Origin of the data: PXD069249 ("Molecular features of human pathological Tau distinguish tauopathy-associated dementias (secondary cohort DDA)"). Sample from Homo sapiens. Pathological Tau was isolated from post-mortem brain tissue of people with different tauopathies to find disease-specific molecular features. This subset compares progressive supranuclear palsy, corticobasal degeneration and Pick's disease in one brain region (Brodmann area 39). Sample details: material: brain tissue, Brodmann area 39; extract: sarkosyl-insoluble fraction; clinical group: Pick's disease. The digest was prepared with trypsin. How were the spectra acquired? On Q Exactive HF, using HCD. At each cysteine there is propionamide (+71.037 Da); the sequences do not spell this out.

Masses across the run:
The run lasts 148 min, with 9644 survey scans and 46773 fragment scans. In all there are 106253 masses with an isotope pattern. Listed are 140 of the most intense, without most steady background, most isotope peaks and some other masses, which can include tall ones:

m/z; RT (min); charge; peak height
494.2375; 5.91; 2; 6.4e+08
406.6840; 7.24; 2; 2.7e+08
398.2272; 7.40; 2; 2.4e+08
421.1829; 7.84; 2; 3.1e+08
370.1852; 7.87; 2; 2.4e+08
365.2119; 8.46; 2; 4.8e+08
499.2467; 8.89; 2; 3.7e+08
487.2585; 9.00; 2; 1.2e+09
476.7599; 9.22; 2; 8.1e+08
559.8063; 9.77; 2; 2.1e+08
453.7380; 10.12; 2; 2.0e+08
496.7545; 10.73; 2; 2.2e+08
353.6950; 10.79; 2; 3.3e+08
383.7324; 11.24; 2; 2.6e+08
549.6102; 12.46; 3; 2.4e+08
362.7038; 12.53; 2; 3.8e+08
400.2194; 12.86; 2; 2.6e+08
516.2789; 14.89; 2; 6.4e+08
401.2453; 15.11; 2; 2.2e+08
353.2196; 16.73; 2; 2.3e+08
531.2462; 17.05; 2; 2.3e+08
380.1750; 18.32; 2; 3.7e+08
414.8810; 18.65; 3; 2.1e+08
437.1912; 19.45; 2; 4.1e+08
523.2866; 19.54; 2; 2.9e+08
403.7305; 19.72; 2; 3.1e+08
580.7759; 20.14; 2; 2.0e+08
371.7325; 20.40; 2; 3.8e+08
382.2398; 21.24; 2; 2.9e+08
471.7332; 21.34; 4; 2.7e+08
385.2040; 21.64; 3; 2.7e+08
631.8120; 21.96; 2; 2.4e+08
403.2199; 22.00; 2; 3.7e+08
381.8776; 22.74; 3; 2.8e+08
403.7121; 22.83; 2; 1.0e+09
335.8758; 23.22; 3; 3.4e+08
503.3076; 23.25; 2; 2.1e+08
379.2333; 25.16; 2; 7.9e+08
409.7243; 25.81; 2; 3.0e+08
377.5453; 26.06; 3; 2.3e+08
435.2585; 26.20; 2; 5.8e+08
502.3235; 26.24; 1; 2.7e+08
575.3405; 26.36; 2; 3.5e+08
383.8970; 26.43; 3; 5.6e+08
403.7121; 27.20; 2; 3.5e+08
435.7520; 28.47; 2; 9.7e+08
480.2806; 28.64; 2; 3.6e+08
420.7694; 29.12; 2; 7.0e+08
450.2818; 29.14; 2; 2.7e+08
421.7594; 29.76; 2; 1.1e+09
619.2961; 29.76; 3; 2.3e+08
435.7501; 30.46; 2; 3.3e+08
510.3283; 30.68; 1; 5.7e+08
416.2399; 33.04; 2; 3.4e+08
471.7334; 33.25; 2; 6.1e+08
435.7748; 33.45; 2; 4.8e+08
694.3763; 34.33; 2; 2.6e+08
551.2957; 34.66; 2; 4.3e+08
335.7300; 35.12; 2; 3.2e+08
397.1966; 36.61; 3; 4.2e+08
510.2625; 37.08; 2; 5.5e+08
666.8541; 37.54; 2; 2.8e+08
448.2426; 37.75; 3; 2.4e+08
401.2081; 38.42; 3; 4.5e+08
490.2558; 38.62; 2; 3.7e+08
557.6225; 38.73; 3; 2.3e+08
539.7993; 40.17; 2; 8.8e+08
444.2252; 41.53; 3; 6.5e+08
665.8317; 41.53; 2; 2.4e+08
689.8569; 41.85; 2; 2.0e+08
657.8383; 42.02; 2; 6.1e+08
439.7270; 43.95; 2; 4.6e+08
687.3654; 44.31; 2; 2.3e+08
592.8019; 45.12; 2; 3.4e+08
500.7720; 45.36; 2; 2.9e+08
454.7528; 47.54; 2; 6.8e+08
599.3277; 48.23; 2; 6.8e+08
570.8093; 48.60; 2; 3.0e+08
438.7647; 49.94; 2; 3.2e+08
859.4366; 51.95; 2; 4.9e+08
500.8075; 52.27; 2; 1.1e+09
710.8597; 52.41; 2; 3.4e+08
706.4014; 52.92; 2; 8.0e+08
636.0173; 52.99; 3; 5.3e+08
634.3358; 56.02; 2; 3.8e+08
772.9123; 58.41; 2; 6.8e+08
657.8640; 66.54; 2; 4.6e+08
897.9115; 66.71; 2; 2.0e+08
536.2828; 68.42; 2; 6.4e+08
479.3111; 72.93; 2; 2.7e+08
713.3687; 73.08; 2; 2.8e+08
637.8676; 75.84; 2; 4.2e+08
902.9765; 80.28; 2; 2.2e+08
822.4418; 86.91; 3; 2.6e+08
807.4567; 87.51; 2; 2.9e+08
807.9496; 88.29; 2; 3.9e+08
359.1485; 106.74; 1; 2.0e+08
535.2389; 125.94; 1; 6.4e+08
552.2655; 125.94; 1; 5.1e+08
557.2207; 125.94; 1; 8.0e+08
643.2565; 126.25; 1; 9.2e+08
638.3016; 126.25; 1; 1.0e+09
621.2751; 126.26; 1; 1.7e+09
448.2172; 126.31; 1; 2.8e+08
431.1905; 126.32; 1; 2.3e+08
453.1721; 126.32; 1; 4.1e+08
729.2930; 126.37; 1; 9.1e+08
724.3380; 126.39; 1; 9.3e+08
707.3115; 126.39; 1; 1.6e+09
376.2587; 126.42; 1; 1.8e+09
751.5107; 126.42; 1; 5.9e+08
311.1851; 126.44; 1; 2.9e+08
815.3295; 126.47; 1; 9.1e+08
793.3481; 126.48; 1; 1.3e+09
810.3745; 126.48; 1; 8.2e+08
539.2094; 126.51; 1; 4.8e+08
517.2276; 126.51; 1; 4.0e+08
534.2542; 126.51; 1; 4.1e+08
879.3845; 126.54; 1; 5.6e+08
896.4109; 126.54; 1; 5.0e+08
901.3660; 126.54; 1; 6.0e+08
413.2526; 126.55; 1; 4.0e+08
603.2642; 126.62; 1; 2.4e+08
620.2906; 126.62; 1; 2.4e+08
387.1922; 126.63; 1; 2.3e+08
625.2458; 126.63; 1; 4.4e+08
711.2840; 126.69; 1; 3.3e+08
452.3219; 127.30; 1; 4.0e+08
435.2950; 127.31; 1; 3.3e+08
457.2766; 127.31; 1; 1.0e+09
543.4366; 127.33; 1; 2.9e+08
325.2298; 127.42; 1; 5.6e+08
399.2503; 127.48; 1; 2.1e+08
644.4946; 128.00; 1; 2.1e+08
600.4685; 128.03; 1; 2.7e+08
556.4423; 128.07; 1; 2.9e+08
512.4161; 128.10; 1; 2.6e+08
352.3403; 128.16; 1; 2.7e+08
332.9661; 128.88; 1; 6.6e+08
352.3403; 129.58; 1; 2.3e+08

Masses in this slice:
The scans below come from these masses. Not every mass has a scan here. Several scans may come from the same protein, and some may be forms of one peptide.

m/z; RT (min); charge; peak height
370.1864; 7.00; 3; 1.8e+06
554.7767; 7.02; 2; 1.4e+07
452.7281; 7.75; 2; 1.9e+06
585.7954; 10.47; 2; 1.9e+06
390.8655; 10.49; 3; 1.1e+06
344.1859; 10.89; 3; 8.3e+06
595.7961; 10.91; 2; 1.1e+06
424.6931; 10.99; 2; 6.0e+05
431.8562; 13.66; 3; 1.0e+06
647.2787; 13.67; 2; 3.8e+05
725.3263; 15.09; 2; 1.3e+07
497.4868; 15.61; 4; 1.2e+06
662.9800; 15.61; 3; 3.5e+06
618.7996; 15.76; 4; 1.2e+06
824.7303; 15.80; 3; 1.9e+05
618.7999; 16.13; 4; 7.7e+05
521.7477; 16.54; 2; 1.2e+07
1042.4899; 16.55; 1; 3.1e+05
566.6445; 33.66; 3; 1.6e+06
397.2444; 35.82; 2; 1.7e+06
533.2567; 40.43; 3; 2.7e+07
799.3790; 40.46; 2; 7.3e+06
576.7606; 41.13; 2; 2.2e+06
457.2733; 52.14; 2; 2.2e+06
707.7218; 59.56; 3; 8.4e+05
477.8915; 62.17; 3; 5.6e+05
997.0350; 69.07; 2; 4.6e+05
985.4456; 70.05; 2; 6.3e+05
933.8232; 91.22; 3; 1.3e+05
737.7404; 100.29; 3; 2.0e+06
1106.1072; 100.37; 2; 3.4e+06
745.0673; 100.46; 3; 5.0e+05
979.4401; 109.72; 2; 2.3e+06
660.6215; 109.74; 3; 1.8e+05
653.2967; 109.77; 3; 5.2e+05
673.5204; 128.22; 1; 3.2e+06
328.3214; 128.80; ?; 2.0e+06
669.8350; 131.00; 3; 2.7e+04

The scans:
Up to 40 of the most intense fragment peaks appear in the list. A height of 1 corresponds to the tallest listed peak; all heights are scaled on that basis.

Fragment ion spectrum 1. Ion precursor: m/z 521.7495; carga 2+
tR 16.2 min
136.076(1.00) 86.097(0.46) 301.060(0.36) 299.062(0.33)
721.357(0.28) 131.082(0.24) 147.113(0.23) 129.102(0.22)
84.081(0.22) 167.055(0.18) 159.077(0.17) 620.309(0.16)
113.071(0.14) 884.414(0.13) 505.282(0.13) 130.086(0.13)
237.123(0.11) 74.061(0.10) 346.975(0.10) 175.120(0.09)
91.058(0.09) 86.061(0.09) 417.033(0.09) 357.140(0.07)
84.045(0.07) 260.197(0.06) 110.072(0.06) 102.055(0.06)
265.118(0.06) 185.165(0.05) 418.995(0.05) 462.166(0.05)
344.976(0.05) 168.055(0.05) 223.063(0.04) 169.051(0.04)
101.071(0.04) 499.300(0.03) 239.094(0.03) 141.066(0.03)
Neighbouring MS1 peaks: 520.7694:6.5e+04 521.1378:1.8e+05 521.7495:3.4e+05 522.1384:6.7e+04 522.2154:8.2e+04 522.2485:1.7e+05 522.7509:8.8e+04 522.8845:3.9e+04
What each peak is:
- 147.11: y1 +K
- 260.20: y2 +I
- 505.28: y4 +CA
- 620.31: y5 +D
- 721.36: y6 +T
- 884.41: y7 +Y
- 159.08: b2 +GT
- 129.10: y1-H2O
- 130.09: y1-NH3
- 141.07: b2-H2O
- 131.08: a2
- 237.12: internal-TY-CO
- 265.12: internal-TY
- 462.17: internal-TDCA
- 74.06: imm. T
- 84.08: imm. K-NH3
- 86.10: imm. L/I
- 136.08: imm. Y
First choice: GTYTDCAIK
Match confidence: 0.99
Source protein: Collagen alpha-1(VI) chain (COL6A1, P12109)

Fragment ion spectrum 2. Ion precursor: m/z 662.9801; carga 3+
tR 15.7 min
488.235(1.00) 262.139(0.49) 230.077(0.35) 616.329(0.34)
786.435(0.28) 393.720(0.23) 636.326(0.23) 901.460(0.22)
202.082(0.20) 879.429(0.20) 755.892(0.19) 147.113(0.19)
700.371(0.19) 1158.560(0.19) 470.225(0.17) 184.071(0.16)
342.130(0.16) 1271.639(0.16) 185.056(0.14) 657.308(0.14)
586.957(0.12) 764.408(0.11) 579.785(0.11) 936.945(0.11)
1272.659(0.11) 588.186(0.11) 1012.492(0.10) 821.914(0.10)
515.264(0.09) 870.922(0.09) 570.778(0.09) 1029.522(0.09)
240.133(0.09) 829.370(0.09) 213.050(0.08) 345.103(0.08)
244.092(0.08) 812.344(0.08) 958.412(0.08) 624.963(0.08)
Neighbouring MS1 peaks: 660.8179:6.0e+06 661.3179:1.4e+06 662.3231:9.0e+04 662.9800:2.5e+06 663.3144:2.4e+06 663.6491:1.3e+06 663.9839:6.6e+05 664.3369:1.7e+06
What each peak is:
- 147.11: y1 +K
- 262.14: y2 +D
- 488.24: y4 +PE
- 616.33: y5 +K
- 786.44: y7 +GI
- 393.72: y7++
- 901.46: y8 +D
- 1029.52: y9 +Q
- 515.26: y9++
- 1158.56: y10 +E
- 579.79: y10++
- 1271.64: y11 +I
- 636.33: y11++
- 700.37: y12++ +K
- 764.41: y13++ +Q
- 821.91: y14++ +D
- 879.43: y15++ +D
- 936.95: y16++ +D
- 624.96: y16+++
- 230.08: b2 +ND
- 345.10: b3 +D
- 588.19: b5 +DQ
- 829.37: b7 +KI
- 958.41: b8 +E
- 470.23: y4-H2O
- 1012.49: y9-NH3
- 570.78: y10-H2O++
- 755.89: y13-NH3++
- 870.92: y15-NH3++
- 213.05: b2-NH3
- 812.34: b7-NH3
- 202.08: a2
- 657.31: precursor-NH3+++
- 244.09: internal-DQ
- 342.13: internal-PED
First choice: NDDDQKIEQDGIKPEDK
Match confidence: 0.99
Source protein: Neuromodulin (GAP43, P17677)

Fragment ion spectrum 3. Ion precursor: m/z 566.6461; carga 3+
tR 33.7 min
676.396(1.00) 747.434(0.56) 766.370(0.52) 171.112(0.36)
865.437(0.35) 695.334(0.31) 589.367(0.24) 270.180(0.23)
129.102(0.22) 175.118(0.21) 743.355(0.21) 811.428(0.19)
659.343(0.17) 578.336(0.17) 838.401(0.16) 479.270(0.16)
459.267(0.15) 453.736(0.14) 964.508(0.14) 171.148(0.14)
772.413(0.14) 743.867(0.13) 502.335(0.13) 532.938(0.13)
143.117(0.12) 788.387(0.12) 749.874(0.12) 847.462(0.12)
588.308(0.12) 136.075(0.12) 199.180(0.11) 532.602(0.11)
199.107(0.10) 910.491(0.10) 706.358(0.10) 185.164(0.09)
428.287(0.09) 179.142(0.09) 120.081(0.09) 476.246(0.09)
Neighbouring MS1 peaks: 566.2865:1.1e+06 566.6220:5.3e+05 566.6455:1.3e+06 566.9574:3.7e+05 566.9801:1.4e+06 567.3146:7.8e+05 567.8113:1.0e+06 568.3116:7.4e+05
What each peak is:
- 175.12: y1 +R
- 502.34: y4 +TLL
- 589.37: y5 +S
- 676.40: y6 +S
- 747.43: y7 +A
- 838.40: b7
- 476.25: b8++ +L
- 479.27: y9-NH3++
- 706.36: b6-H2O
First choice: LKHEDTNLASSTLLR
Match confidence: 0.90
Source protein: Beta-arrestin-1 (ARRB1, P49407) (or a close relative)

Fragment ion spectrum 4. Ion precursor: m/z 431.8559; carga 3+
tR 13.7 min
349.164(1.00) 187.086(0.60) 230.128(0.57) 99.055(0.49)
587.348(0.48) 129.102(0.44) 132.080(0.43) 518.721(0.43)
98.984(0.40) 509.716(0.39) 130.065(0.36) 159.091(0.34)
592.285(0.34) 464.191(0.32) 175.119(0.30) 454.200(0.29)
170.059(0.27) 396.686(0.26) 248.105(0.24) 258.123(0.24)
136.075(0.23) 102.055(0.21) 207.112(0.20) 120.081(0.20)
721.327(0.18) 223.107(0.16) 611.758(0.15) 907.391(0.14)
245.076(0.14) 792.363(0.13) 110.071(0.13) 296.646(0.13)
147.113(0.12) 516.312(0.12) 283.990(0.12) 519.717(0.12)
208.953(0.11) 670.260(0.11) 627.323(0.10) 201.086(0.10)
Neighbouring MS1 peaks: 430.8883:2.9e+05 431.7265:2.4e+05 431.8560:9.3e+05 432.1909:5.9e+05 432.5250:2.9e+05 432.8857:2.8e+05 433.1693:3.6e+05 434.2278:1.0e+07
What each peak is:
- 175.12: y1 +R
- 349.16: y2 +C
- 464.19: y3 +D
- 592.29: y4 +K
- 296.65: y4++
- 721.33: y5 +E
- 792.36: y6 +A
- 396.69: y6++
- 907.39: y7 +D
- 454.20: y7++
- 518.72: y8++ +E
- 611.76: y9++ +W
- 258.12: b2 +AW
- 509.72: y8-H2O++
- 230.13: a2
- 201.09: internal-AE
- 245.08: internal-ED
- 102.06: imm. E
- 159.09: imm. W
First choice: AWEDAEKDCR
Match confidence: 0.99
Source protein: Neurocan core protein (NCAN, O14594)

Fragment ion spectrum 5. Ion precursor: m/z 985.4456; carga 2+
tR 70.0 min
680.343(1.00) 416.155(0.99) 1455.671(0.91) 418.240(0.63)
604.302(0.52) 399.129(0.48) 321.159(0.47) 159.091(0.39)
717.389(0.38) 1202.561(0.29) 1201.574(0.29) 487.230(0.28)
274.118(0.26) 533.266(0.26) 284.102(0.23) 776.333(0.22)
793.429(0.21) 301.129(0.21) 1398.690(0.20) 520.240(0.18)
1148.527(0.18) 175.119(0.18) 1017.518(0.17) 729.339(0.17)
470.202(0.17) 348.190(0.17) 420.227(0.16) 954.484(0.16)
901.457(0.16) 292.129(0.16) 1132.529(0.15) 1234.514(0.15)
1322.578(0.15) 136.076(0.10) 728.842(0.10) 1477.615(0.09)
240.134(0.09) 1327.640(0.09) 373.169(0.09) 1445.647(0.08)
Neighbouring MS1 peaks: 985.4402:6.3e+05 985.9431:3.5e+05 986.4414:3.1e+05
What each peak is:
- 321.16: y2 +CK
- 420.23: y3 +V
- 680.34: y5 +PY
- 793.43: y6 +L
- 1455.67: y11
- 301.13: b2 +WN
- 416.16: b3 +D
- 284.10: b2-NH3
- 399.13: b3-NH3
- 776.33: internal-PCNYNL
- 136.08: imm. Y
- 159.09: imm. W
First choice: WNDVPCNYNLPYVCK
Match confidence: 0.90
Source protein: Neurocan core protein (NCAN, O14594)

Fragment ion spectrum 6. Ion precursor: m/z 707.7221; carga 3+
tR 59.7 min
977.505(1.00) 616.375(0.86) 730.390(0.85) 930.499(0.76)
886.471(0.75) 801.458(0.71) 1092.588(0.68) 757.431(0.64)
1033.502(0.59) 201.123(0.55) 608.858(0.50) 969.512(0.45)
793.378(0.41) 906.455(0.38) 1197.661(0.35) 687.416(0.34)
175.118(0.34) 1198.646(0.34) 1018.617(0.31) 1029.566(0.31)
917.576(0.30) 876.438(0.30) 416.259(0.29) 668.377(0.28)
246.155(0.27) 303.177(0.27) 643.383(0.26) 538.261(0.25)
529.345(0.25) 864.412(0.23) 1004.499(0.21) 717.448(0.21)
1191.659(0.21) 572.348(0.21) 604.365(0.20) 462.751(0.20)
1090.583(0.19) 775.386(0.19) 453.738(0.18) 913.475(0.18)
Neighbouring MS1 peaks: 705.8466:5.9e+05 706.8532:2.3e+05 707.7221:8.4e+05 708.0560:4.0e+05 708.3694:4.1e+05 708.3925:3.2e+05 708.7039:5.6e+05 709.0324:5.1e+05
What each peak is:
- 175.12: y1 +R
- 246.16: y2 +A
- 303.18: y3 +G
- 416.26: y4 +I
- 529.35: y5 +L
- 616.38: y6 +S
- 687.42: y7 +A
- 801.46: y8 +N
- 930.50: y9 +E
- 1029.57: y10 +V
- 1197.66: y12 +PA
- 730.39: b7
- 462.75: b9++ +PP
- 1092.59: b11 +PA
- 1191.66: b12 +V
- 913.48: y9-NH3
- 201.12: internal-TV
First choice: KGTVLCGPPPAVENASLIGAR
Match confidence: 0.99
Source protein: Neurocan core protein (NCAN, O14594)

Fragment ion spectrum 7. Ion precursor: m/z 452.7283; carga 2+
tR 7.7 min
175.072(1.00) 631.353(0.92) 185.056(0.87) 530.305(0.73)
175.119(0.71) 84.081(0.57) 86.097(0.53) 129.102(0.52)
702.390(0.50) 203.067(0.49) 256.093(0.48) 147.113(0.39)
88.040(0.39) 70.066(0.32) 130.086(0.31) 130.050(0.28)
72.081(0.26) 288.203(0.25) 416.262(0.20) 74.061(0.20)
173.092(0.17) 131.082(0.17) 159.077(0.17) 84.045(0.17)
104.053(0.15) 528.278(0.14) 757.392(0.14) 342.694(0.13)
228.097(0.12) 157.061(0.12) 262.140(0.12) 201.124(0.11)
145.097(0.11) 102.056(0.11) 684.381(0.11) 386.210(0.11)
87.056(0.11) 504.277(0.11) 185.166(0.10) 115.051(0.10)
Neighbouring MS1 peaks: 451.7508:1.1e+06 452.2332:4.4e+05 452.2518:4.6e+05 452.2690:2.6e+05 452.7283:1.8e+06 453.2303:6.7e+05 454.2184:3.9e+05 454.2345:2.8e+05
What each peak is:
- 175.12: y1 +R
- 288.20: y2 +I
- 416.26: y3 +Q
- 530.31: y4 +N
- 631.35: y5 +T
- 702.39: y6 +A
- 203.07: b2 +DS
- 684.38: y6-H2O
- 342.69: y6-H2O++
- 386.21: y7-H2O++
- 185.06: b2-H2O
- 256.09: b3-H2O
- 88.04: a1
- 175.07: a2
- 131.08: internal-SA-CO
- 145.10: internal-AT-CO
- 159.08: internal-SA
- 173.09: internal-AT
- 74.06: imm. T
- 84.05: imm. Q-NH3
- 86.10: imm. L/I
- 87.06: imm. N
First choice: DSATNQIR
Match confidence: 0.99
Source protein: Receptor-type tyrosine-protein phosphatase zeta (PTPRZ1, P23471)

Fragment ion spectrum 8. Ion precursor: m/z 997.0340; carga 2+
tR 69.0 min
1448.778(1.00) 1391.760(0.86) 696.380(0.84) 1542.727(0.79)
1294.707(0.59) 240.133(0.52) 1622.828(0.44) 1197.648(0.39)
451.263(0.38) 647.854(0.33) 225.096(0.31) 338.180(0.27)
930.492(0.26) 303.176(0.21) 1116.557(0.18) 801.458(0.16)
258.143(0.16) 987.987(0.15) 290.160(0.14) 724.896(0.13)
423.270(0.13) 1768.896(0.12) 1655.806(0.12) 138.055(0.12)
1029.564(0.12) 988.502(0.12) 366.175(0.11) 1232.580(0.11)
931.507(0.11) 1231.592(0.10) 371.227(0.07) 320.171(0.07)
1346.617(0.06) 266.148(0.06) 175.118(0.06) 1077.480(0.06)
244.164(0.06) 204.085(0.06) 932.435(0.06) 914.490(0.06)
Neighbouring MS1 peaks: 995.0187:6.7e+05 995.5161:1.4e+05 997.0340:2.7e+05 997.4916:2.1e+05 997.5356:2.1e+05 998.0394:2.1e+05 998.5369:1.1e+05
Relative to scan 6, the neutral mass is about 128.09 Da lighter. Shared peaks include that scan's y1, y3, y8, y9, y10 and y12.
What each peak is:
- 175.12: y1 +R
- 303.18: y3 +GA
- 801.46: y8
- 930.49: y9 +E
- 1029.56: y10 +V
- 1197.65: y12 +PA
- 1294.71: y13 +P
- 647.85: y13++
- 1391.76: y14 +P
- 696.38: y14++
- 1448.78: y15 +G
- 724.90: y15++
- 1622.83: y16 +C
- 258.14: b3 +GTV
- 371.23: b4 +L
- 240.13: b3-H2O
- 988.50: precursor-NH3++
- 266.15: internal-PPA
First choice: GTVLCGPPPAVENASLIGAR
Match confidence: 0.99
Source protein: Neurocan core protein (NCAN, O14594)

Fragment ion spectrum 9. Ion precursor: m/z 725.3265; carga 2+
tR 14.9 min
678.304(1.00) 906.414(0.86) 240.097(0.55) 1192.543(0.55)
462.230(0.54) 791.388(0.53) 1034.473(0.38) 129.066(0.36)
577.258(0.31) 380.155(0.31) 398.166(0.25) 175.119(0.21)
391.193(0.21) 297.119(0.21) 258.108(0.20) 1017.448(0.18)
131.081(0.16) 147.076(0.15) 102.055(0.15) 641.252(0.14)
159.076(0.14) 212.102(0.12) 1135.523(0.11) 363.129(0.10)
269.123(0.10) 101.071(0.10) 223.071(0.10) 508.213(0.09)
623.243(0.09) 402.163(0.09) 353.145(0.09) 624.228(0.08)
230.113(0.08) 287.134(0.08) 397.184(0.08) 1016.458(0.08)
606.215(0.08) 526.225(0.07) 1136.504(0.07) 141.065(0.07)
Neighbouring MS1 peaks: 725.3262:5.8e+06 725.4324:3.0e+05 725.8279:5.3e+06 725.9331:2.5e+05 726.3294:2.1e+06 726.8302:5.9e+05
What each peak is:
- 175.12: y1 +R
- 391.19: y3 +SE
- 462.23: y4 +A
- 577.26: y5 +D
- 678.30: y6 +T
- 791.39: y7 +I
- 906.41: y8 +D
- 1034.47: y9 +Q
- 1135.52: y10 +T
- 1192.54: y11 +G
- 258.11: b2 +EQ
- 1016.46: y9-H2O
- 1017.45: y9-NH3
- 240.10: b2-H2O
- 297.12: b3-H2O
- 398.17: b4-H2O
- 526.23: b5-H2O
- 641.25: b6-H2O
- 102.06: a1
- 230.11: a2
- 287.13: a3
- 131.08: internal-GT-CO
- 141.07: internal-GT-H2O
- 159.08: internal-GT
- 402.16: internal-GTQD
- 101.07: imm. Q
First choice: EQGTQDITDASER
Match confidence: 0.99
Source protein: Neurocan core protein (NCAN, O14594)

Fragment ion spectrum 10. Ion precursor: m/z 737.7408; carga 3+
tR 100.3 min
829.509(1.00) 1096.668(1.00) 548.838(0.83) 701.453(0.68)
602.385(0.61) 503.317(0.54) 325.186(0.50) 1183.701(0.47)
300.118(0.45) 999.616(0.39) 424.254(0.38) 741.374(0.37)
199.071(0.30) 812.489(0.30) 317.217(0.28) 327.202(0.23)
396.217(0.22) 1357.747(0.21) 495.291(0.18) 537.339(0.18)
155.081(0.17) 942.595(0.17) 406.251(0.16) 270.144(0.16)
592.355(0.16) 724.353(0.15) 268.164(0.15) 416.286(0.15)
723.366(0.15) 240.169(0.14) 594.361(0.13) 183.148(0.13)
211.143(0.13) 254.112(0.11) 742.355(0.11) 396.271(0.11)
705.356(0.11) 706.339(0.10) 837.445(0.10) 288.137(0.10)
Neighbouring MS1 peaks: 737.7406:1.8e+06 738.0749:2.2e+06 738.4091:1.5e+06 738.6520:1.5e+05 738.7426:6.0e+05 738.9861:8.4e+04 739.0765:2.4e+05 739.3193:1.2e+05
What each peak is:
- 317.22: y3 +GIK
- 416.29: y4 +V
- 503.32: y5 +S
- 602.39: y6 +V
- 701.45: y7 +V
- 829.51: y8 +Q
- 942.60: y9 +I
- 999.62: y10 +G
- 1096.67: y11 +P
- 548.84: y11++
- 1183.70: y12 +S
- 592.36: y12++
- 1357.75: y13 +C
- 741.37: b7
- 812.49: y8-NH3
- 406.25: y8-H2O++
- 199.07: b2-H2O
- 300.12: b3-H2O
- 723.37: b7-H2O
- 724.35: b7-NH3
- 155.08: internal-PG
- 183.15: internal-PL-CO
- 211.14: internal-PL
- 268.16: internal-PGI
- 288.14: internal-LC
- 325.19: internal-PLN
- 327.20: internal-LNV
- 424.25: internal-PLNV
- 495.29: internal-PGIQV
- 537.34: internal-PLNVL
- 594.36: internal-PGIQVV
First choice: DTTPLNVLCSPGIQVVSVGIK
Match confidence: 0.99
Source protein: Collagen alpha-1(VI) chain (COL6A1, P12109)

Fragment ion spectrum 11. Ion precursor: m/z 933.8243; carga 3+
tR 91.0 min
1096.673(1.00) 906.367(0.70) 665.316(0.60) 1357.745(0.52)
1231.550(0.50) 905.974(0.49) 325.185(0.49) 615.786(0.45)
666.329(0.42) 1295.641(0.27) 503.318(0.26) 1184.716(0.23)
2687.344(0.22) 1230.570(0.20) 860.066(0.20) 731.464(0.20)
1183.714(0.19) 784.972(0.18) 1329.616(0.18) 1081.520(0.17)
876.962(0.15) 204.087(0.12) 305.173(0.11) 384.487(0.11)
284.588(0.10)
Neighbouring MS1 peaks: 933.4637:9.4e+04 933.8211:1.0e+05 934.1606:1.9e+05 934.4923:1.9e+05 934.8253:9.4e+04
Relative to scan 10, this peptide measures about 588.25 Da heavier. The peaks in common include that scan's y5, y11, y12 and y13. Shifted by that mass: that scan's b7 to 1329.62 (b12 here).
What each peak is:
- 503.32: y5
- 1096.67: y11
- 1183.71: y12 +S
- 1357.75: y13 +C
- 906.37: b8
- 1230.57: b11 +PLN
- 615.79: b11++
- 1329.62: b12 +V
- 665.32: b12++
- 325.19: internal-PLN
- 1184.72: y12 iso1
First choice: SDTQ[Deamidated]RDTTPLNVLCSPGIQVVSVGIK
Match confidence: 0.70
Other contenders: SDTQRDTTPLN[Deamidated]VLCSPGIQVVSVGIK, 0.10; something else, 0.20
Source protein: Collagen alpha-1(VI) chain (COL6A1, P12109), if the peptide is right

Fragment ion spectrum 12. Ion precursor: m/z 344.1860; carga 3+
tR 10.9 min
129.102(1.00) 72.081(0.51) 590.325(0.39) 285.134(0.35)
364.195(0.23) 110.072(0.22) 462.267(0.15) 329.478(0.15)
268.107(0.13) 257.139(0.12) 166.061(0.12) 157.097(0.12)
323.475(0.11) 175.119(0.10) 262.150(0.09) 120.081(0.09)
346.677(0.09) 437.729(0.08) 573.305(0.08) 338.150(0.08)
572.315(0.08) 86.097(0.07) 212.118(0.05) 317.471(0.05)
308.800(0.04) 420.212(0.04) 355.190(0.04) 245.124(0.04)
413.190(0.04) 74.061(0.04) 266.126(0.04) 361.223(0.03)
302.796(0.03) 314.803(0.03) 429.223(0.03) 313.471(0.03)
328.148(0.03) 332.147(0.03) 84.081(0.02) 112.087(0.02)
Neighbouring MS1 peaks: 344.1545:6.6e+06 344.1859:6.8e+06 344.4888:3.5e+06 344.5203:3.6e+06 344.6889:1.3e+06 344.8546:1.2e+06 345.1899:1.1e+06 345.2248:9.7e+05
What each peak is:
- 175.12: y1 +R
- 262.15: y2 +S
- 361.22: y3 +V
- 462.27: y4 +T
- 590.33: y5 +Q
- 364.20: y6++ +H
- 437.73: y7++ +F
- 157.10: b2 +GV
- 245.12: y2-NH3
- 572.32: y5-H2O
- 355.19: y6-H2O++
- 129.10: a2
- 257.14: internal-FH-CO
- 266.13: internal-HQ
- 285.13: internal-FH
- 413.19: internal-FHQ
- 72.08: imm. V
- 74.06: imm. T
- 110.07: imm. H
- 112.09: imm. R-NH3
- 120.08: imm. F
First choice: GVFHQTVSR
Match confidence: 0.99
Source protein: Collagen alpha-1(VI) chain (COL6A1, P12109)

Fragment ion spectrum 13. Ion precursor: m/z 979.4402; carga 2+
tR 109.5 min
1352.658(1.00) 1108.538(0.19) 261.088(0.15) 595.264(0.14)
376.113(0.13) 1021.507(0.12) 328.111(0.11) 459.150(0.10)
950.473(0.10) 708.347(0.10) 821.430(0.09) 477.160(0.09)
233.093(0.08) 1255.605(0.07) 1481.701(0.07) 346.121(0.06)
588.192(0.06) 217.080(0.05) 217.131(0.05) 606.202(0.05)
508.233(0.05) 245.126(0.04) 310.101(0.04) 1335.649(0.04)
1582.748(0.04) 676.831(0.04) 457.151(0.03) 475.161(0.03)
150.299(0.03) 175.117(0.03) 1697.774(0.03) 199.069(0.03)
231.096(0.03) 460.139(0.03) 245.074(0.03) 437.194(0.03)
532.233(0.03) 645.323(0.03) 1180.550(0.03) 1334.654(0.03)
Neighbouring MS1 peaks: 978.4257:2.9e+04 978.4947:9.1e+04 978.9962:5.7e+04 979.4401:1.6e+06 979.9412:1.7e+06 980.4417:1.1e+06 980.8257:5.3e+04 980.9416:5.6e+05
What each peak is:
- 175.12: y1 +R
- 437.19: y3 +MM
- 508.23: y4 +A
- 595.26: y5 +S
- 708.35: y6 +L
- 821.43: y7 +L
- 950.47: y8 +E
- 1021.51: y9 +A
- 1108.54: y10 +S
- 1255.61: y11 +F
- 1352.66: y12 +P
- 676.83: y12++
- 1481.70: y13 +E
- 1582.75: y14 +T
- 1697.77: y15 +D
- 261.09: b2 +ME
- 376.11: b3 +D
- 477.16: b4 +T
- 606.20: b5 +E
- 1334.65: y12-H2O
- 459.15: b4-H2O
- 588.19: b5-H2O
- 233.09: a2
- 199.07: internal-DT-H2O
- 217.08: internal-DT
- 217.13: internal-PF-CO
- 231.10: internal-TE
- 245.07: internal-ED
- 245.13: internal-PF
- 328.11: internal-EDT-H2O
- 346.12: internal-EDT
- 475.16: internal-EDTE
- 532.23: internal-PFSAE
- 645.32: internal-PFSAEL
- 1335.65: y12-H2O iso1
First choice: MEDTEPFSAELLSAMMR
Match confidence: 0.99
Source protein: Guanine nucleotide-binding protein G(o) subunit alpha (GNAO1, P09471)

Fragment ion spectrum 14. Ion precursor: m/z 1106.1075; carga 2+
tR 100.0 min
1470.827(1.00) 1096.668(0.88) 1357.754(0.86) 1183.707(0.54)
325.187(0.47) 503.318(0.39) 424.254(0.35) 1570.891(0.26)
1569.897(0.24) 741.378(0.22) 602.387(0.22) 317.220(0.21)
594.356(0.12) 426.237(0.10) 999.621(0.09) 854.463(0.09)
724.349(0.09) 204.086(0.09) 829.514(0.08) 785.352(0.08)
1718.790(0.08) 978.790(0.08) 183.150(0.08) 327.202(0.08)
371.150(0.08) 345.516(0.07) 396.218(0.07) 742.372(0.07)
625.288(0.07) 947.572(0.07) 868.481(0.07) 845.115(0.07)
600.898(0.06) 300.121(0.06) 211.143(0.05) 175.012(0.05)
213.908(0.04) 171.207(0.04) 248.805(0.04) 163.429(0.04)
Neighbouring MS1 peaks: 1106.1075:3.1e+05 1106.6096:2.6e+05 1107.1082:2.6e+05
The same neutral mass as scan 10, at another charge and at about the same time. Recurring here: that scan's y3, y5, y6, y8, y10, y11, y12 and y13.
What each peak is:
- 317.22: y3 +GIK
- 503.32: y5 +SV
- 602.39: y6 +V
- 829.51: y8 +QV
- 999.62: y10 +GI
- 1096.67: y11 +P
- 1183.71: y12 +S
- 1357.75: y13 +C
- 1470.83: y14 +L
- 1569.90: y15 +V
- 741.38: b7
- 854.46: b8 +L
- 300.12: b3-H2O
- 625.29: b6-NH3
- 724.35: b7-NH3
- 183.15: internal-PL-CO
- 211.14: internal-PL
- 325.19: internal-PLN
- 327.20: internal-LNV
- 424.25: internal-PLNV
- 426.24: internal-TPLN
- 1570.89: y15 iso1
First choice: DTTPLNVLCSPGIQVVSVGIK
Match confidence: 0.99
Source protein: Collagen alpha-1(VI) chain (COL6A1, P12109)

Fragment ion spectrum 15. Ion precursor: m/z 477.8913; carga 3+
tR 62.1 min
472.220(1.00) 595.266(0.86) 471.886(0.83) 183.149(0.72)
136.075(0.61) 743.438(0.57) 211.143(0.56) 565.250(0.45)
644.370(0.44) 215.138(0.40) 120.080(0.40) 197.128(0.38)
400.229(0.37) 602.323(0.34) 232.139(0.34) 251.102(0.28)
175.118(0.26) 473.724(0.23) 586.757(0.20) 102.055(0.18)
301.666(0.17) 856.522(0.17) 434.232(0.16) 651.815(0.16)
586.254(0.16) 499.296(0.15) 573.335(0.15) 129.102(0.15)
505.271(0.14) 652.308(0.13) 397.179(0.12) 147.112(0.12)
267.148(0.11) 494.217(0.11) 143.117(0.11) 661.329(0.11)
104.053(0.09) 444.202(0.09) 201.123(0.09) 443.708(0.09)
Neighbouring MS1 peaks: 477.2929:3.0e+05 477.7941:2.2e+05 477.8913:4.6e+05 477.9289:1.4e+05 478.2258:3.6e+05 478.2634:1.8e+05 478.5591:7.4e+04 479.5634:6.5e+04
What each peak is:
- 175.12: y1 +R
- 400.23: y4 +GPA
- 499.30: y5 +V
- 595.27: y11++
- 397.18: y11+++
- 651.82: y12++ +L
- 586.25: y11-H2O++
- 586.76: y11-NH3++
- 102.06: a1
- 215.14: a2
- 471.89: precursor-H2O+++
- 472.22: precursor-NH3+++
- 120.08: imm. F
- 136.08: imm. Y
First choice: ELGGEVFYVGPAR with a calcium ion in place of two protons (+37.947 Da) (unlocalised)
Match confidence: 0.40
Other contenders: something else, 0.60
Source protein: Neurocan core protein (NCAN, O14594), if the peptide is right

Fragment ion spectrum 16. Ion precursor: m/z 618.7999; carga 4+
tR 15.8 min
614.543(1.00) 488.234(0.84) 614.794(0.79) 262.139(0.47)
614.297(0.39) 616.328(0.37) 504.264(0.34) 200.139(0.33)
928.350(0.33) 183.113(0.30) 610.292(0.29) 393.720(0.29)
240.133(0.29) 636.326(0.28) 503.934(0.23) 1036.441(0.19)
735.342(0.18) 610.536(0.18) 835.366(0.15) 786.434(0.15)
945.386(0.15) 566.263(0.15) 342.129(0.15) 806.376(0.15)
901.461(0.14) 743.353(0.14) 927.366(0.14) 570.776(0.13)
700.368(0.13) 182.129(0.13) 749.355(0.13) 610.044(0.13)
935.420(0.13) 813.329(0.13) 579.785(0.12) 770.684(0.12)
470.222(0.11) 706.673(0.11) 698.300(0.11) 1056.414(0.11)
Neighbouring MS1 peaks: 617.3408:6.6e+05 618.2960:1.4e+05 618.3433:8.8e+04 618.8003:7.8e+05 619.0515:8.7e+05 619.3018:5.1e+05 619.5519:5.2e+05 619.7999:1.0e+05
Against scan 2, this peptide measures about 485.25 Da heavier. Shared peaks include scan 2's y4, y5, y7, y7++, y8, y10++, y11++ and y12++.
What each peak is:
- 262.14: y2 +DK
- 488.23: y4 +PE
- 616.33: y5 +K
- 786.43: y7 +GI
- 393.72: y7++
- 901.46: y8 +D
- 579.79: y10++ +EQ
- 636.33: y11++ +I
- 700.37: y12++ +K
- 945.39: b8
- 470.22: y4-H2O
- 570.78: y10-H2O++
- 698.30: b6-NH3
- 813.33: b7-NH3
- 927.37: b8-H2O
- 928.35: b8-NH3
- 1056.41: b9-NH3
- 835.37: b14-NH3++
- 200.14: a2
- 614.30: precursor-H2O++++
- 614.54: precursor-NH3++++
- 342.13: internal-PED
- 614.79: precursor-NH3++++ iso1
First choice: QVEKN[Deamidated]DDDQKIEQDGIKPEDK
Match confidence: 0.85
Other contenders: something else, 0.15
Source protein: Neuromodulin (GAP43, P17677)

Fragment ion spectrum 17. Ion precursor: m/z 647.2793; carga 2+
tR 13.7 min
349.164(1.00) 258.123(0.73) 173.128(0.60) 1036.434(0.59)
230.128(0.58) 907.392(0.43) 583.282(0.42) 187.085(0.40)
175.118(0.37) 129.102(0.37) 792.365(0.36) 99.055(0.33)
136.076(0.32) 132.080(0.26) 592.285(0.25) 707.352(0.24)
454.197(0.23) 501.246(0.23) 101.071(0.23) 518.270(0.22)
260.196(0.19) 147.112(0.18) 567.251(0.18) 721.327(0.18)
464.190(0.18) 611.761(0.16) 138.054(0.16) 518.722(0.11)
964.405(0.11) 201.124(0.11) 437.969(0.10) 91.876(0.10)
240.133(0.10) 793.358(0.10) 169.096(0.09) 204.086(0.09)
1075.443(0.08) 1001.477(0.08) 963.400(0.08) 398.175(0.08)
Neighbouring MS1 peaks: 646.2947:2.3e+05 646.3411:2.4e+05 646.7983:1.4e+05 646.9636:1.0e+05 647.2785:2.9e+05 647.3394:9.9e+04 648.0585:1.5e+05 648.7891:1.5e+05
Same neutral mass as scan 4, at another charge and at about the same time. Recurring here: scan 4's y3, y4, y5, y6, y7, y7++, y8++ and y9++.
What each peak is:
- 175.12: y1 +R
- 349.16: y2 +C
- 464.19: y3 +D
- 592.29: y4 +K
- 721.33: y5 +E
- 792.37: y6 +A
- 907.39: y7 +D
- 454.20: y7++
- 1036.43: y8 +E
- 518.72: y8++
- 611.76: y9++ +W
- 258.12: b2 +AW
- 230.13: a2
First choice: AWEDAEKDCR
Match confidence: 0.99
Source protein: Neurocan core protein (NCAN, O14594)

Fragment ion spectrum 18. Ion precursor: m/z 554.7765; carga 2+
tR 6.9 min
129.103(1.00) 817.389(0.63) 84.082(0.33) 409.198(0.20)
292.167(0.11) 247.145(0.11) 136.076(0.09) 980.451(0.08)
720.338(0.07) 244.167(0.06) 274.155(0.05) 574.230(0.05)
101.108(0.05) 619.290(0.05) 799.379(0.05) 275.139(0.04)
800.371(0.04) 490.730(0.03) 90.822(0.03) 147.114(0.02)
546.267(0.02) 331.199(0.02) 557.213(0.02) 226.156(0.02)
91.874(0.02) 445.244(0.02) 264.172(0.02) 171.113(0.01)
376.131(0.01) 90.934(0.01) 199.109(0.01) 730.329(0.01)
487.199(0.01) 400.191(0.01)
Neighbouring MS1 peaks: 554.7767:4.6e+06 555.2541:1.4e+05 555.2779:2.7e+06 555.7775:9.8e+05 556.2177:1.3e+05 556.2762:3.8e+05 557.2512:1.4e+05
What each peak is:
- 147.11: y1 +K
- 244.17: y2 +P
- 331.20: y3 +S
- 445.24: y4 +N
- 619.29: y5 +C
- 720.34: y6 +T
- 817.39: y7 +P
- 409.20: y7++
- 980.45: y8 +Y
- 490.73: y8++
- 292.17: b2 +KY
- 129.10: y1-H2O
- 226.16: y2-H2O
- 799.38: y7-H2O
- 800.37: y7-NH3
- 400.19: y7-H2O++
- 274.16: b2-H2O
- 275.14: b2-NH3
- 101.11: a1
- 264.17: a2
- 546.27: precursor-NH3++
- 171.11: internal-PT-CO
- 199.11: internal-PT
- 376.13: internal-CNS
- 487.20: internal-PTCN
- 574.23: internal-PTCNS
- 84.08: imm. K-NH3
- 136.08: imm. Y
First choice: KYPTCNSPK
Match confidence: 0.99
Source protein: Receptor-type tyrosine-protein phosphatase zeta (PTPRZ1, P23471)

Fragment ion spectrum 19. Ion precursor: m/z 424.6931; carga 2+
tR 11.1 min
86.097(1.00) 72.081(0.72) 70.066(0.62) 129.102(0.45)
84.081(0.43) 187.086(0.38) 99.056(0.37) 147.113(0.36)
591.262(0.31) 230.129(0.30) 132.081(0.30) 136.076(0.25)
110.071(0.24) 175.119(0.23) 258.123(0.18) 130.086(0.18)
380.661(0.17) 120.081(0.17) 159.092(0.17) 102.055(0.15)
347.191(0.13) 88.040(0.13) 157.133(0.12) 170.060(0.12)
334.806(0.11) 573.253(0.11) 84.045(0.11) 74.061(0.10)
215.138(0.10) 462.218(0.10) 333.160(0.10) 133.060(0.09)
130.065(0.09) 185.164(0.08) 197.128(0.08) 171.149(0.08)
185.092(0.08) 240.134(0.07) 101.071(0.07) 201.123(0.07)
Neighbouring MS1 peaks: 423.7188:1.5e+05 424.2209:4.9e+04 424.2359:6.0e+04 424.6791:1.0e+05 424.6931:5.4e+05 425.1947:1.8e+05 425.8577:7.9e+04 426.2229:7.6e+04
Compared with scan 17, this peptide measures about 445.17 Da lighter. The peaks in common include that scan's b2. Moved by the same mass: that scan's y4 to 147.11 (y1 here), y6 to 347.19 (y3 here), y7 to 462.22 (y4 here), y8 to 591.26 (y5 here).
What each peak is:
- 147.11: y1 +K
- 347.19: y3 +AE
- 462.22: y4 +D
- 591.26: y5 +E
- 258.12: b2 +AW
- 129.10: y1-H2O
- 130.09: y1-NH3
- 573.25: y5-H2O
- 380.66: y6-NH3++
- 230.13: a2
- 84.05: imm. E-H2O
- 84.08: imm. K-NH3
- 88.04: imm. D
- 102.06: imm. E
- 159.09: imm. W
First choice: AWEDAEK
Match confidence: 0.98
Source protein: Neurocan core protein (NCAN, O14594)

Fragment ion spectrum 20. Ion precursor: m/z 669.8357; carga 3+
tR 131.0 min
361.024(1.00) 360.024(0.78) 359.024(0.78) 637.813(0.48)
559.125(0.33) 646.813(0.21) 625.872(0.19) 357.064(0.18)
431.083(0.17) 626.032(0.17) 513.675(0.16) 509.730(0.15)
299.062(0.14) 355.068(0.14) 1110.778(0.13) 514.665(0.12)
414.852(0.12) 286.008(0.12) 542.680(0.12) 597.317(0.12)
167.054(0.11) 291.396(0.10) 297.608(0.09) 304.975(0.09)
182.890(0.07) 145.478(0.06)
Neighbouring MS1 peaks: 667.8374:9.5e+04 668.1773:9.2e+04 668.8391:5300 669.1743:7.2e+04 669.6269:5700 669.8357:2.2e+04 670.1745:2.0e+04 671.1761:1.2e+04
What each peak is: no ion series assigned
First choice: no reliable match

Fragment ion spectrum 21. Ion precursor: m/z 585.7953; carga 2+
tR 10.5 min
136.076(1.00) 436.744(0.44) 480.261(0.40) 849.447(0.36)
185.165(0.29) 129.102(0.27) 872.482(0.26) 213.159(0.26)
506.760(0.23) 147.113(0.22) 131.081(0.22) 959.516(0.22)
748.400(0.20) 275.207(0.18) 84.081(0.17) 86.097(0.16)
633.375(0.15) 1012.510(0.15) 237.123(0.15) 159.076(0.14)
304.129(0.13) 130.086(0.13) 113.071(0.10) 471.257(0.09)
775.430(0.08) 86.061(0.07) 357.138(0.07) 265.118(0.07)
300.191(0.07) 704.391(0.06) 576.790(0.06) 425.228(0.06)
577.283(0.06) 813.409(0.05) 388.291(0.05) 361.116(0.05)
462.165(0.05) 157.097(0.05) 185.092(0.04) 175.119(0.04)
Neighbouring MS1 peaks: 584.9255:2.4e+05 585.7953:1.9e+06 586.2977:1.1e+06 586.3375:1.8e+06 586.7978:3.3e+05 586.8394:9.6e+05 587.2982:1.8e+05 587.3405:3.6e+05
Relative to scan 1, the neutral mass is about 128.09 Da heavier. The peaks in common include scan 1's b2 and y1. Moved by the same mass: that scan's y2 to 388.29 (y3 here), y4 to 633.38 (y5 here), y5 to 748.40 (y6 here), y6 to 849.45 (y7 here), y7 to 1012.51 (y8 here).
What each peak is:
- 147.11: y1 +K
- 275.21: y2 +K
- 388.29: y3 +I
- 633.38: y5 +CA
- 748.40: y6 +D
- 849.45: y7 +T
- 425.23: y7++
- 1012.51: y8 +Y
- 506.76: y8++
- 159.08: b2 +GT
- 129.10: y1-H2O
- 130.09: y1-NH3
- 304.13: b3-H2O
- 131.08: a2
- 576.79: precursor-H2O++
- 577.28: precursor-NH3++
- 237.12: internal-TY-CO
- 265.12: internal-TY
- 361.12: internal-DCA
- 462.17: internal-TDCA
- 84.08: imm. K-NH3
- 86.10: imm. L/I
- 136.08: imm. Y
First choice: GTYTDCAIKK
Match confidence: 0.99
Source protein: Collagen alpha-1(VI) chain (COL6A1, P12109)
Probable second peptide in the scan: VLSPADKTNVK [z=2] - b2 213.16, b3 300.19, y6 704.39, y7 775.43, y8 872.48, y9 959.52

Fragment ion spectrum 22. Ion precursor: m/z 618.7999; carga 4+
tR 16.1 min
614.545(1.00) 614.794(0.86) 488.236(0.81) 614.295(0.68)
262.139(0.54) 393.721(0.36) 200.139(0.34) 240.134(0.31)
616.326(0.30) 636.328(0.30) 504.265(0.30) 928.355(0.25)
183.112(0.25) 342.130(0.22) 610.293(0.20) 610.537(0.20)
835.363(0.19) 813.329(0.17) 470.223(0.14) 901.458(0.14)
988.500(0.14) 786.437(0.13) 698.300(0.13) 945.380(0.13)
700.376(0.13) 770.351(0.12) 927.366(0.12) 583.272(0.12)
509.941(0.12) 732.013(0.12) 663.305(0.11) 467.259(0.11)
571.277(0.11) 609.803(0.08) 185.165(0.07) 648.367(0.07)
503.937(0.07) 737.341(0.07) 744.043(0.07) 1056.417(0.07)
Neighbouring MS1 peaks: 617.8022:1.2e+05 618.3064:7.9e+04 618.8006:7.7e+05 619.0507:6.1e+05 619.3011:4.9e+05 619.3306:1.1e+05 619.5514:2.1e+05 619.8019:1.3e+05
Same precursor as scan 16 and at about the same time. Shared peaks include that scan's y2, y4, y5, y7, y7++, y8, y11++ and y12++.
What each peak is:
- 262.14: y2 +DK
- 488.24: y4 +PE
- 616.33: y5 +K
- 786.44: y7 +GI
- 393.72: y7++
- 901.46: y8 +D
- 636.33: y11++ +IEQ
- 700.38: y12++ +K
- 467.26: y12+++
- 509.94: y13+++ +Q
- 663.31: y17+++
- 945.38: b8
- 470.22: y4-H2O
- 571.28: y10-NH3++
- 583.27: b5-NH3
- 698.30: b6-NH3
- 813.33: b7-NH3
- 927.37: b8-H2O
- 928.36: b8-NH3
- 1056.42: b9-NH3
- 835.36: b14-NH3++
- 200.14: a2
- 614.30: precursor-H2O++++
- 614.55: precursor-NH3++++
- 342.13: internal-PED
- 614.79: precursor-NH3++++ iso1
First choice: QVEKN[Deamidated]DDDQKIEQDGIKPEDK
Match confidence: 0.85
Other contenders: something else, 0.15
Source protein: Neuromodulin (GAP43, P17677)

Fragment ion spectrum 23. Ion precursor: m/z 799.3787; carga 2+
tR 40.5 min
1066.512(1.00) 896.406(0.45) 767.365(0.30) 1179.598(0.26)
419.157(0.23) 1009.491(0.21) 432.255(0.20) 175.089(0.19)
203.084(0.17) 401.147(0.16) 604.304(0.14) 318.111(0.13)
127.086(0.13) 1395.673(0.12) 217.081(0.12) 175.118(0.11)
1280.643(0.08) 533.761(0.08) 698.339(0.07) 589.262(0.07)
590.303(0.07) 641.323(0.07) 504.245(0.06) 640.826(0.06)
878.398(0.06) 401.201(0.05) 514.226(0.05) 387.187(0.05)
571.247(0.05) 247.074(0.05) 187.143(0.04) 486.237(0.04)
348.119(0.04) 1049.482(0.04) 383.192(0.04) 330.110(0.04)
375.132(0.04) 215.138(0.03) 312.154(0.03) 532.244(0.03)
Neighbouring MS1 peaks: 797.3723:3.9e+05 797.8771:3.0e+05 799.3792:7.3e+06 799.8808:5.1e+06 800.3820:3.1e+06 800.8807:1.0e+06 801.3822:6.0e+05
What each peak is:
- 175.12: y1 +R
- 432.26: y3 +KE
- 604.30: y5 +GD
- 767.37: y6 +Y
- 896.41: y7 +E
- 1009.49: y8 +I
- 1066.51: y9 +G
- 533.76: y9++
- 1179.60: y10 +L
- 590.30: y10++
- 1280.64: y11 +T
- 640.83: y11++
- 1395.67: y12 +D
- 698.34: y12++
- 203.08: b2 +AM
- 318.11: b3 +D
- 419.16: b4 +T
- 532.24: b5 +L
- 589.26: b6 +G
- 878.40: y7-H2O
- 1049.48: y9-NH3
- 401.15: b4-H2O
- 514.23: b5-H2O
- 571.25: b6-H2O
- 175.09: a2
- 504.25: a5
- 187.14: internal-TL-CO
- 215.14: internal-TL
- 217.08: internal-DT
- 247.07: internal-MD
- 330.11: internal-MDT-H2O
- 348.12: internal-MDT
- 387.19: internal-DTLG
- 641.32: y11++ iso1
First choice: AMDTLGIEYGDKER
Match confidence: 0.99
Source protein: Guanine nucleotide-binding protein G(o) subunit alpha (GNAO1, P09471)

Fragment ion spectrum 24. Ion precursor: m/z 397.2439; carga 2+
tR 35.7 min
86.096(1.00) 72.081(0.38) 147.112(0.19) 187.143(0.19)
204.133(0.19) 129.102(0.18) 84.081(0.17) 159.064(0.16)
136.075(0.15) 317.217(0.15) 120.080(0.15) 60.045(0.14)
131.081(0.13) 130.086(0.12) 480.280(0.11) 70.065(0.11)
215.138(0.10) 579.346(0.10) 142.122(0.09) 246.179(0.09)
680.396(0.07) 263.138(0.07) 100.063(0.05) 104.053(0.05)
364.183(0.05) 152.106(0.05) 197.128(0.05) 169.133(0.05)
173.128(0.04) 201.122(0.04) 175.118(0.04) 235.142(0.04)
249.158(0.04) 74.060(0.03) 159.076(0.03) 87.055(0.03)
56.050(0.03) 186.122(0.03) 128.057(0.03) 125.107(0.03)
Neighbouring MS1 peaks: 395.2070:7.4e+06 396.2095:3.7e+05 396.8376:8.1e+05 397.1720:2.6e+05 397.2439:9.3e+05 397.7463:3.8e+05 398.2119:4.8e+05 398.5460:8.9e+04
What each peak is:
- 147.11: y1 +K
- 204.13: y2 +G
- 317.22: y3 +L
- 480.28: y4 +Y
- 579.35: y5 +V
- 680.40: y6 +T
- 215.14: b2 +LT
- 129.10: y1-H2O
- 130.09: y1-NH3
- 186.12: y2-H2O
- 197.13: b2-H2O
- 187.14: a2
- 173.13: internal-TV-CO
- 201.12: internal-TV
- 235.14: internal-VY-CO
- 263.14: internal-VY
- 364.18: internal-TVY
- 72.08: imm. V
- 74.06: imm. T
- 84.08: imm. K-NH3
- 86.10: imm. L/I
- 136.08: imm. Y
First choice: LTVYLGK
Match confidence: 0.99
Source protein: Beta-arrestin-1 (ARRB1, P49407) (or a close relative)

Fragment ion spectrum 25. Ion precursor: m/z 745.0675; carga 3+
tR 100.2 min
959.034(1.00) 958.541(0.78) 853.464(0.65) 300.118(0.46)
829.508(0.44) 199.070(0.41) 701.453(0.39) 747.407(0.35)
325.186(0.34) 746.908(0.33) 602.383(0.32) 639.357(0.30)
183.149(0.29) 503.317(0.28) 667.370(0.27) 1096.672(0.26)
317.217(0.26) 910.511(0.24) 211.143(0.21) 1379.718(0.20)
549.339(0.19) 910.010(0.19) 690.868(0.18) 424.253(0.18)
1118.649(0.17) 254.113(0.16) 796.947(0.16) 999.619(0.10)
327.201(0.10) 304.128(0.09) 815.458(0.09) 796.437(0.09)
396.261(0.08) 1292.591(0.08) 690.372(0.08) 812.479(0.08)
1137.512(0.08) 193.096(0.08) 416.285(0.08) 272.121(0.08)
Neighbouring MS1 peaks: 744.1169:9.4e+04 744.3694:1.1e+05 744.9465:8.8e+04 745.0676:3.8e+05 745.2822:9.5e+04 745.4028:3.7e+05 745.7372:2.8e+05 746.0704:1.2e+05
What each peak is: no ion series assigned
First choice: unidentified

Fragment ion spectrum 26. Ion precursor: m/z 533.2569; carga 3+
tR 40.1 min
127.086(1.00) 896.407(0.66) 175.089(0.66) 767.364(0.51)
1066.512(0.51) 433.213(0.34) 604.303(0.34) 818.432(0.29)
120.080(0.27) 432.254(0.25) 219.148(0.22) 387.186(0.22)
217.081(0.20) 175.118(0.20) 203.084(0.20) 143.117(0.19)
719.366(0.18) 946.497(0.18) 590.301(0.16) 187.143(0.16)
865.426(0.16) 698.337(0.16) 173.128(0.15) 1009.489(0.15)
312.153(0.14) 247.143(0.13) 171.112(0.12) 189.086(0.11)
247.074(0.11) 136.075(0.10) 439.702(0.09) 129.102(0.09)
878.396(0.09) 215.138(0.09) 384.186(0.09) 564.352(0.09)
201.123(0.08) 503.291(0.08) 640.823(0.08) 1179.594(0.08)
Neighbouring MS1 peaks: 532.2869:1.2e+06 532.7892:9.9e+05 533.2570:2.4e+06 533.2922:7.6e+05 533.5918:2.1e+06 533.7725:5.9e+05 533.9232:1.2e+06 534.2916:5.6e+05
Same neutral mass as scan 23, in a different charge state and at about the same time. Recurring here: scan 23's y6, y7, y8, y9, y10, y10++, y11++ and y12++.
What each peak is:
- 175.12: y1 +R
- 432.25: y3 +KE
- 604.30: y5 +GD
- 767.36: y6 +Y
- 384.19: y6++
- 896.41: y7 +E
- 1009.49: y8 +I
- 1066.51: y9 +G
- 1179.59: y10 +L
- 590.30: y10++
- 640.82: y11++ +T
- 698.34: y12++ +D
- 203.08: b2 +AM
- 878.40: y7-H2O
- 439.70: y7-H2O++
- 175.09: a2
- 143.12: internal-LG-CO
- 171.11: internal-LG
- 187.14: internal-TL-CO
- 189.09: internal-DT-CO
- 215.14: internal-TL
- 217.08: internal-DT
- 247.07: internal-MD
- 387.19: internal-DTLG
- 136.08: imm. Y
First choice: AMDTLGIEYGDKER
Match confidence: 0.99
Source protein: Guanine nucleotide-binding protein G(o) subunit alpha (GNAO1, P09471)

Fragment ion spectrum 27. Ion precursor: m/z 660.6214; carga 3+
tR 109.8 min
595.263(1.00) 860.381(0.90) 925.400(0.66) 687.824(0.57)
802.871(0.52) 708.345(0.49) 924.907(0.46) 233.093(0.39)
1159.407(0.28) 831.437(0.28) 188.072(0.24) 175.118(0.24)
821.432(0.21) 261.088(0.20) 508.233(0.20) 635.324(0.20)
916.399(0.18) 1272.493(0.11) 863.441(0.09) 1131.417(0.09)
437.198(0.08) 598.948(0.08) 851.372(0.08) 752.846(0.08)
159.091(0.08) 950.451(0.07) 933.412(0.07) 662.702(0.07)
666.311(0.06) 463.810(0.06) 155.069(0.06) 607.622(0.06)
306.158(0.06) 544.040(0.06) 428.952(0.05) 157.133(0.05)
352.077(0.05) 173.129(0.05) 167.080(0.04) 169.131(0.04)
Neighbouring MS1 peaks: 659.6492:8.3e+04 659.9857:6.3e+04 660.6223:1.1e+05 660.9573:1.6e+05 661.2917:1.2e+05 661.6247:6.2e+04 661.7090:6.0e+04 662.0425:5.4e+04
Relative to scan 13, the neutral mass is about 21.98 Da heavier. The peaks in common include that scan's b2, y1, y3, y4, y5, y6 and y7. Moved by the same mass, divided by the ion's charge: scan 13's y12++ to 687.82.
What each peak is:
- 175.12: y1 +R
- 306.16: y2 +M
- 437.20: y3 +M
- 508.23: y4 +A
- 595.26: y5 +S
- 708.35: y6 +L
- 821.43: y7 +L
- 687.82: y12++
- 802.87: y14++ +TE
- 860.38: y15++ +D
- 924.91: y16++ +E
- 261.09: b2 +ME
- 1159.41: b10
- 1272.49: b11 +L
- 851.37: y15-H2O++
- 916.40: y16-NH3++
- 233.09: a2
- 1131.42: a10
First choice: MEDTEPFSAELLSAMMR and a sodium ion in place of a proton (+21.982 Da), position not fixed by the fragments
Match confidence: 0.90
Source protein: Guanine nucleotide-binding protein G(o) subunit alpha (GNAO1, P09471)

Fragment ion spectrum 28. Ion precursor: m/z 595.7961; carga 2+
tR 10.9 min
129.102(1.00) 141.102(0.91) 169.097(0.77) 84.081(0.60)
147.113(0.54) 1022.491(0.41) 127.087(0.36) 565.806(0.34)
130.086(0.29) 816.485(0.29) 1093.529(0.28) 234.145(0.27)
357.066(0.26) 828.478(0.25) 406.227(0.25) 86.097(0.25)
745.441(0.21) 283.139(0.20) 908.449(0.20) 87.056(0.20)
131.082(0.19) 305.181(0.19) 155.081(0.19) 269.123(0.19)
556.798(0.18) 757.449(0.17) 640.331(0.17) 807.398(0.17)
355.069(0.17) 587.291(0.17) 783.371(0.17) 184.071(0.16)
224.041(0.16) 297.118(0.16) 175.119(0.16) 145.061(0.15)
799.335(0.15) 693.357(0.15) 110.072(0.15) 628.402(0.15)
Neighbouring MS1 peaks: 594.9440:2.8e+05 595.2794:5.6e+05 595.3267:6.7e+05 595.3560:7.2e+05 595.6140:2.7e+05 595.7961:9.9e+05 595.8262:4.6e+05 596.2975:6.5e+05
What each peak is:
- 147.11: y1 +K
- 234.15: y2 +S
- 305.18: y3 +A
- 406.23: y4 +T
- 693.36: y6 +CL
- 807.40: y7 +N
- 908.45: y8 +T
- 1022.49: y9 +N
- 1093.53: y10 +A
- 169.10: b2 +PA
- 283.14: b3 +N
- 129.10: y1-H2O
- 130.09: y1-NH3
- 141.10: a2
- 84.08: imm. K-NH3
- 86.10: imm. L/I
- 87.06: imm. N
First choice: PANTNCLTASK
Match confidence: 0.99
Source protein: Malate dehydrogenase, cytoplasmic (MDH1, P40925)

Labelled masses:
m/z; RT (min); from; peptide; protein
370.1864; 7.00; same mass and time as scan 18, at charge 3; KYPTCNSPK; PTPRZ1
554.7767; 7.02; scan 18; KYPTCNSPK; PTPRZ1
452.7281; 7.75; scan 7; DSATNQIR; PTPRZ1
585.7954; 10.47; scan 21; GTYTDCAIKK; COL6A1
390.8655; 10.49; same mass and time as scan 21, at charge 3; GTYTDCAIKK; COL6A1
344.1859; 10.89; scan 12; GVFHQTVSR; COL6A1
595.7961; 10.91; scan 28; PANTNCLTASK; MDH1
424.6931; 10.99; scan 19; AWEDAEK; NCAN
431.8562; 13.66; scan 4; AWEDAEKDCR; NCAN
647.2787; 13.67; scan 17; AWEDAEKDCR; NCAN
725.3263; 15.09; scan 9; EQGTQDITDASER; NCAN
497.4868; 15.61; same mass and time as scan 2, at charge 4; NDDDQKIEQDGIKPEDK; GAP43
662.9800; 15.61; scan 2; NDDDQKIEQDGIKPEDK; GAP43
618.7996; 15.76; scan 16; QVEKN[Deamidated]DDDQKIEQDGIKPEDK; GAP43
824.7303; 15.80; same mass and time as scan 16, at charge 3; QVEKN[Deamidated]DDDQKIEQDGIKPEDK; GAP43
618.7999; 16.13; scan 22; QVEKN[Deamidated]DDDQKIEQDGIKPEDK; GAP43
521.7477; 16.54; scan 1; GTYTDCAIK; COL6A1
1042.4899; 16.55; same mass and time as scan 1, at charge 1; GTYTDCAIK; COL6A1
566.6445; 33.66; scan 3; LKHEDTNLASSTLLR; ARRB1 (or a close relative)
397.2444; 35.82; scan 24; LTVYLGK; ARRB1 (or a close relative)
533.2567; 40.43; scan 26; AMDTLGIEYGDKER; GNAO1
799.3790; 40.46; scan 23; AMDTLGIEYGDKER; GNAO1
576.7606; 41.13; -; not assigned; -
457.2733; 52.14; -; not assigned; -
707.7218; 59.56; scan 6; KGTVLCGPPPAVENASLIGAR; NCAN
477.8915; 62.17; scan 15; ELGGEVFYVGPAR and a calcium ion in place of two protons (+37.947 Da), position not fixed by the fragments (only a guess); NCAN, if the peptide is right
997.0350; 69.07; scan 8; GTVLCGPPPAVENASLIGAR; NCAN
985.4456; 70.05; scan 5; WNDVPCNYNLPYVCK; NCAN
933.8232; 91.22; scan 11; SDTQ[Deamidated]RDTTPLNVLCSPGIQVVSVGIK (uncertain); COL6A1, if the peptide is right
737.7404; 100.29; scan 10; DTTPLNVLCSPGIQVVSVGIK; COL6A1
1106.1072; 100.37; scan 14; DTTPLNVLCSPGIQVVSVGIK; COL6A1
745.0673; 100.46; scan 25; not assigned; -
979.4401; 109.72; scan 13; MEDTEPFSAELLSAMMR; GNAO1
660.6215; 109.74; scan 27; MEDTEPFSAELLSAMMR with a sodium ion in place of a proton (+21.982 Da); the site is not settled; GNAO1
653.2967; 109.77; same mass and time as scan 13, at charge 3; MEDTEPFSAELLSAMMR; GNAO1
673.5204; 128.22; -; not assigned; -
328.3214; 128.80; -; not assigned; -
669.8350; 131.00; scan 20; not assigned; -

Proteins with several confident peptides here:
- Scans 1, 10, 12, 14 and 21: 4 peptides of Collagen alpha-1(VI) chain (COL6A1, P12109). These scans cover residues 126-135, 737-757 and 1015-1023 of its 1028 residues. Scan 11 may belong here too.
- Scans 2, 16 and 22: 2 peptides of Neuromodulin (GAP43, P17677). These scans cover residues 10-30 of its 238 residues.
- Scans 3 and 24: 2 peptides of Beta-arrestin-1 (ARRB1, P49407). These scans cover residues 18-24 and 293-307 of its 418 residues. Each could also come from a close relative.
- Scans 4, 5, 6, 8, 9, 17 and 19: 6 peptides of Neurocan core protein (NCAN, O14594). These scans cover residues 23-35, 1108-1117 and 1195-1230 of its 1321 residues. Scan 15 may belong here too.
- Scans 7 and 18: 2 peptides of Receptor-type tyrosine-protein phosphatase zeta (PTPRZ1, P23471). These scans cover residues 52-60 and 448-455 of its 2315 residues.
- Scans 13, 23, 26 and 27: 2 peptides of Guanine nucleotide-binding protein G(o) subunit alpha (GNAO1, P09471). These scans cover residues 87-100 and 114-130 of its 354 residues.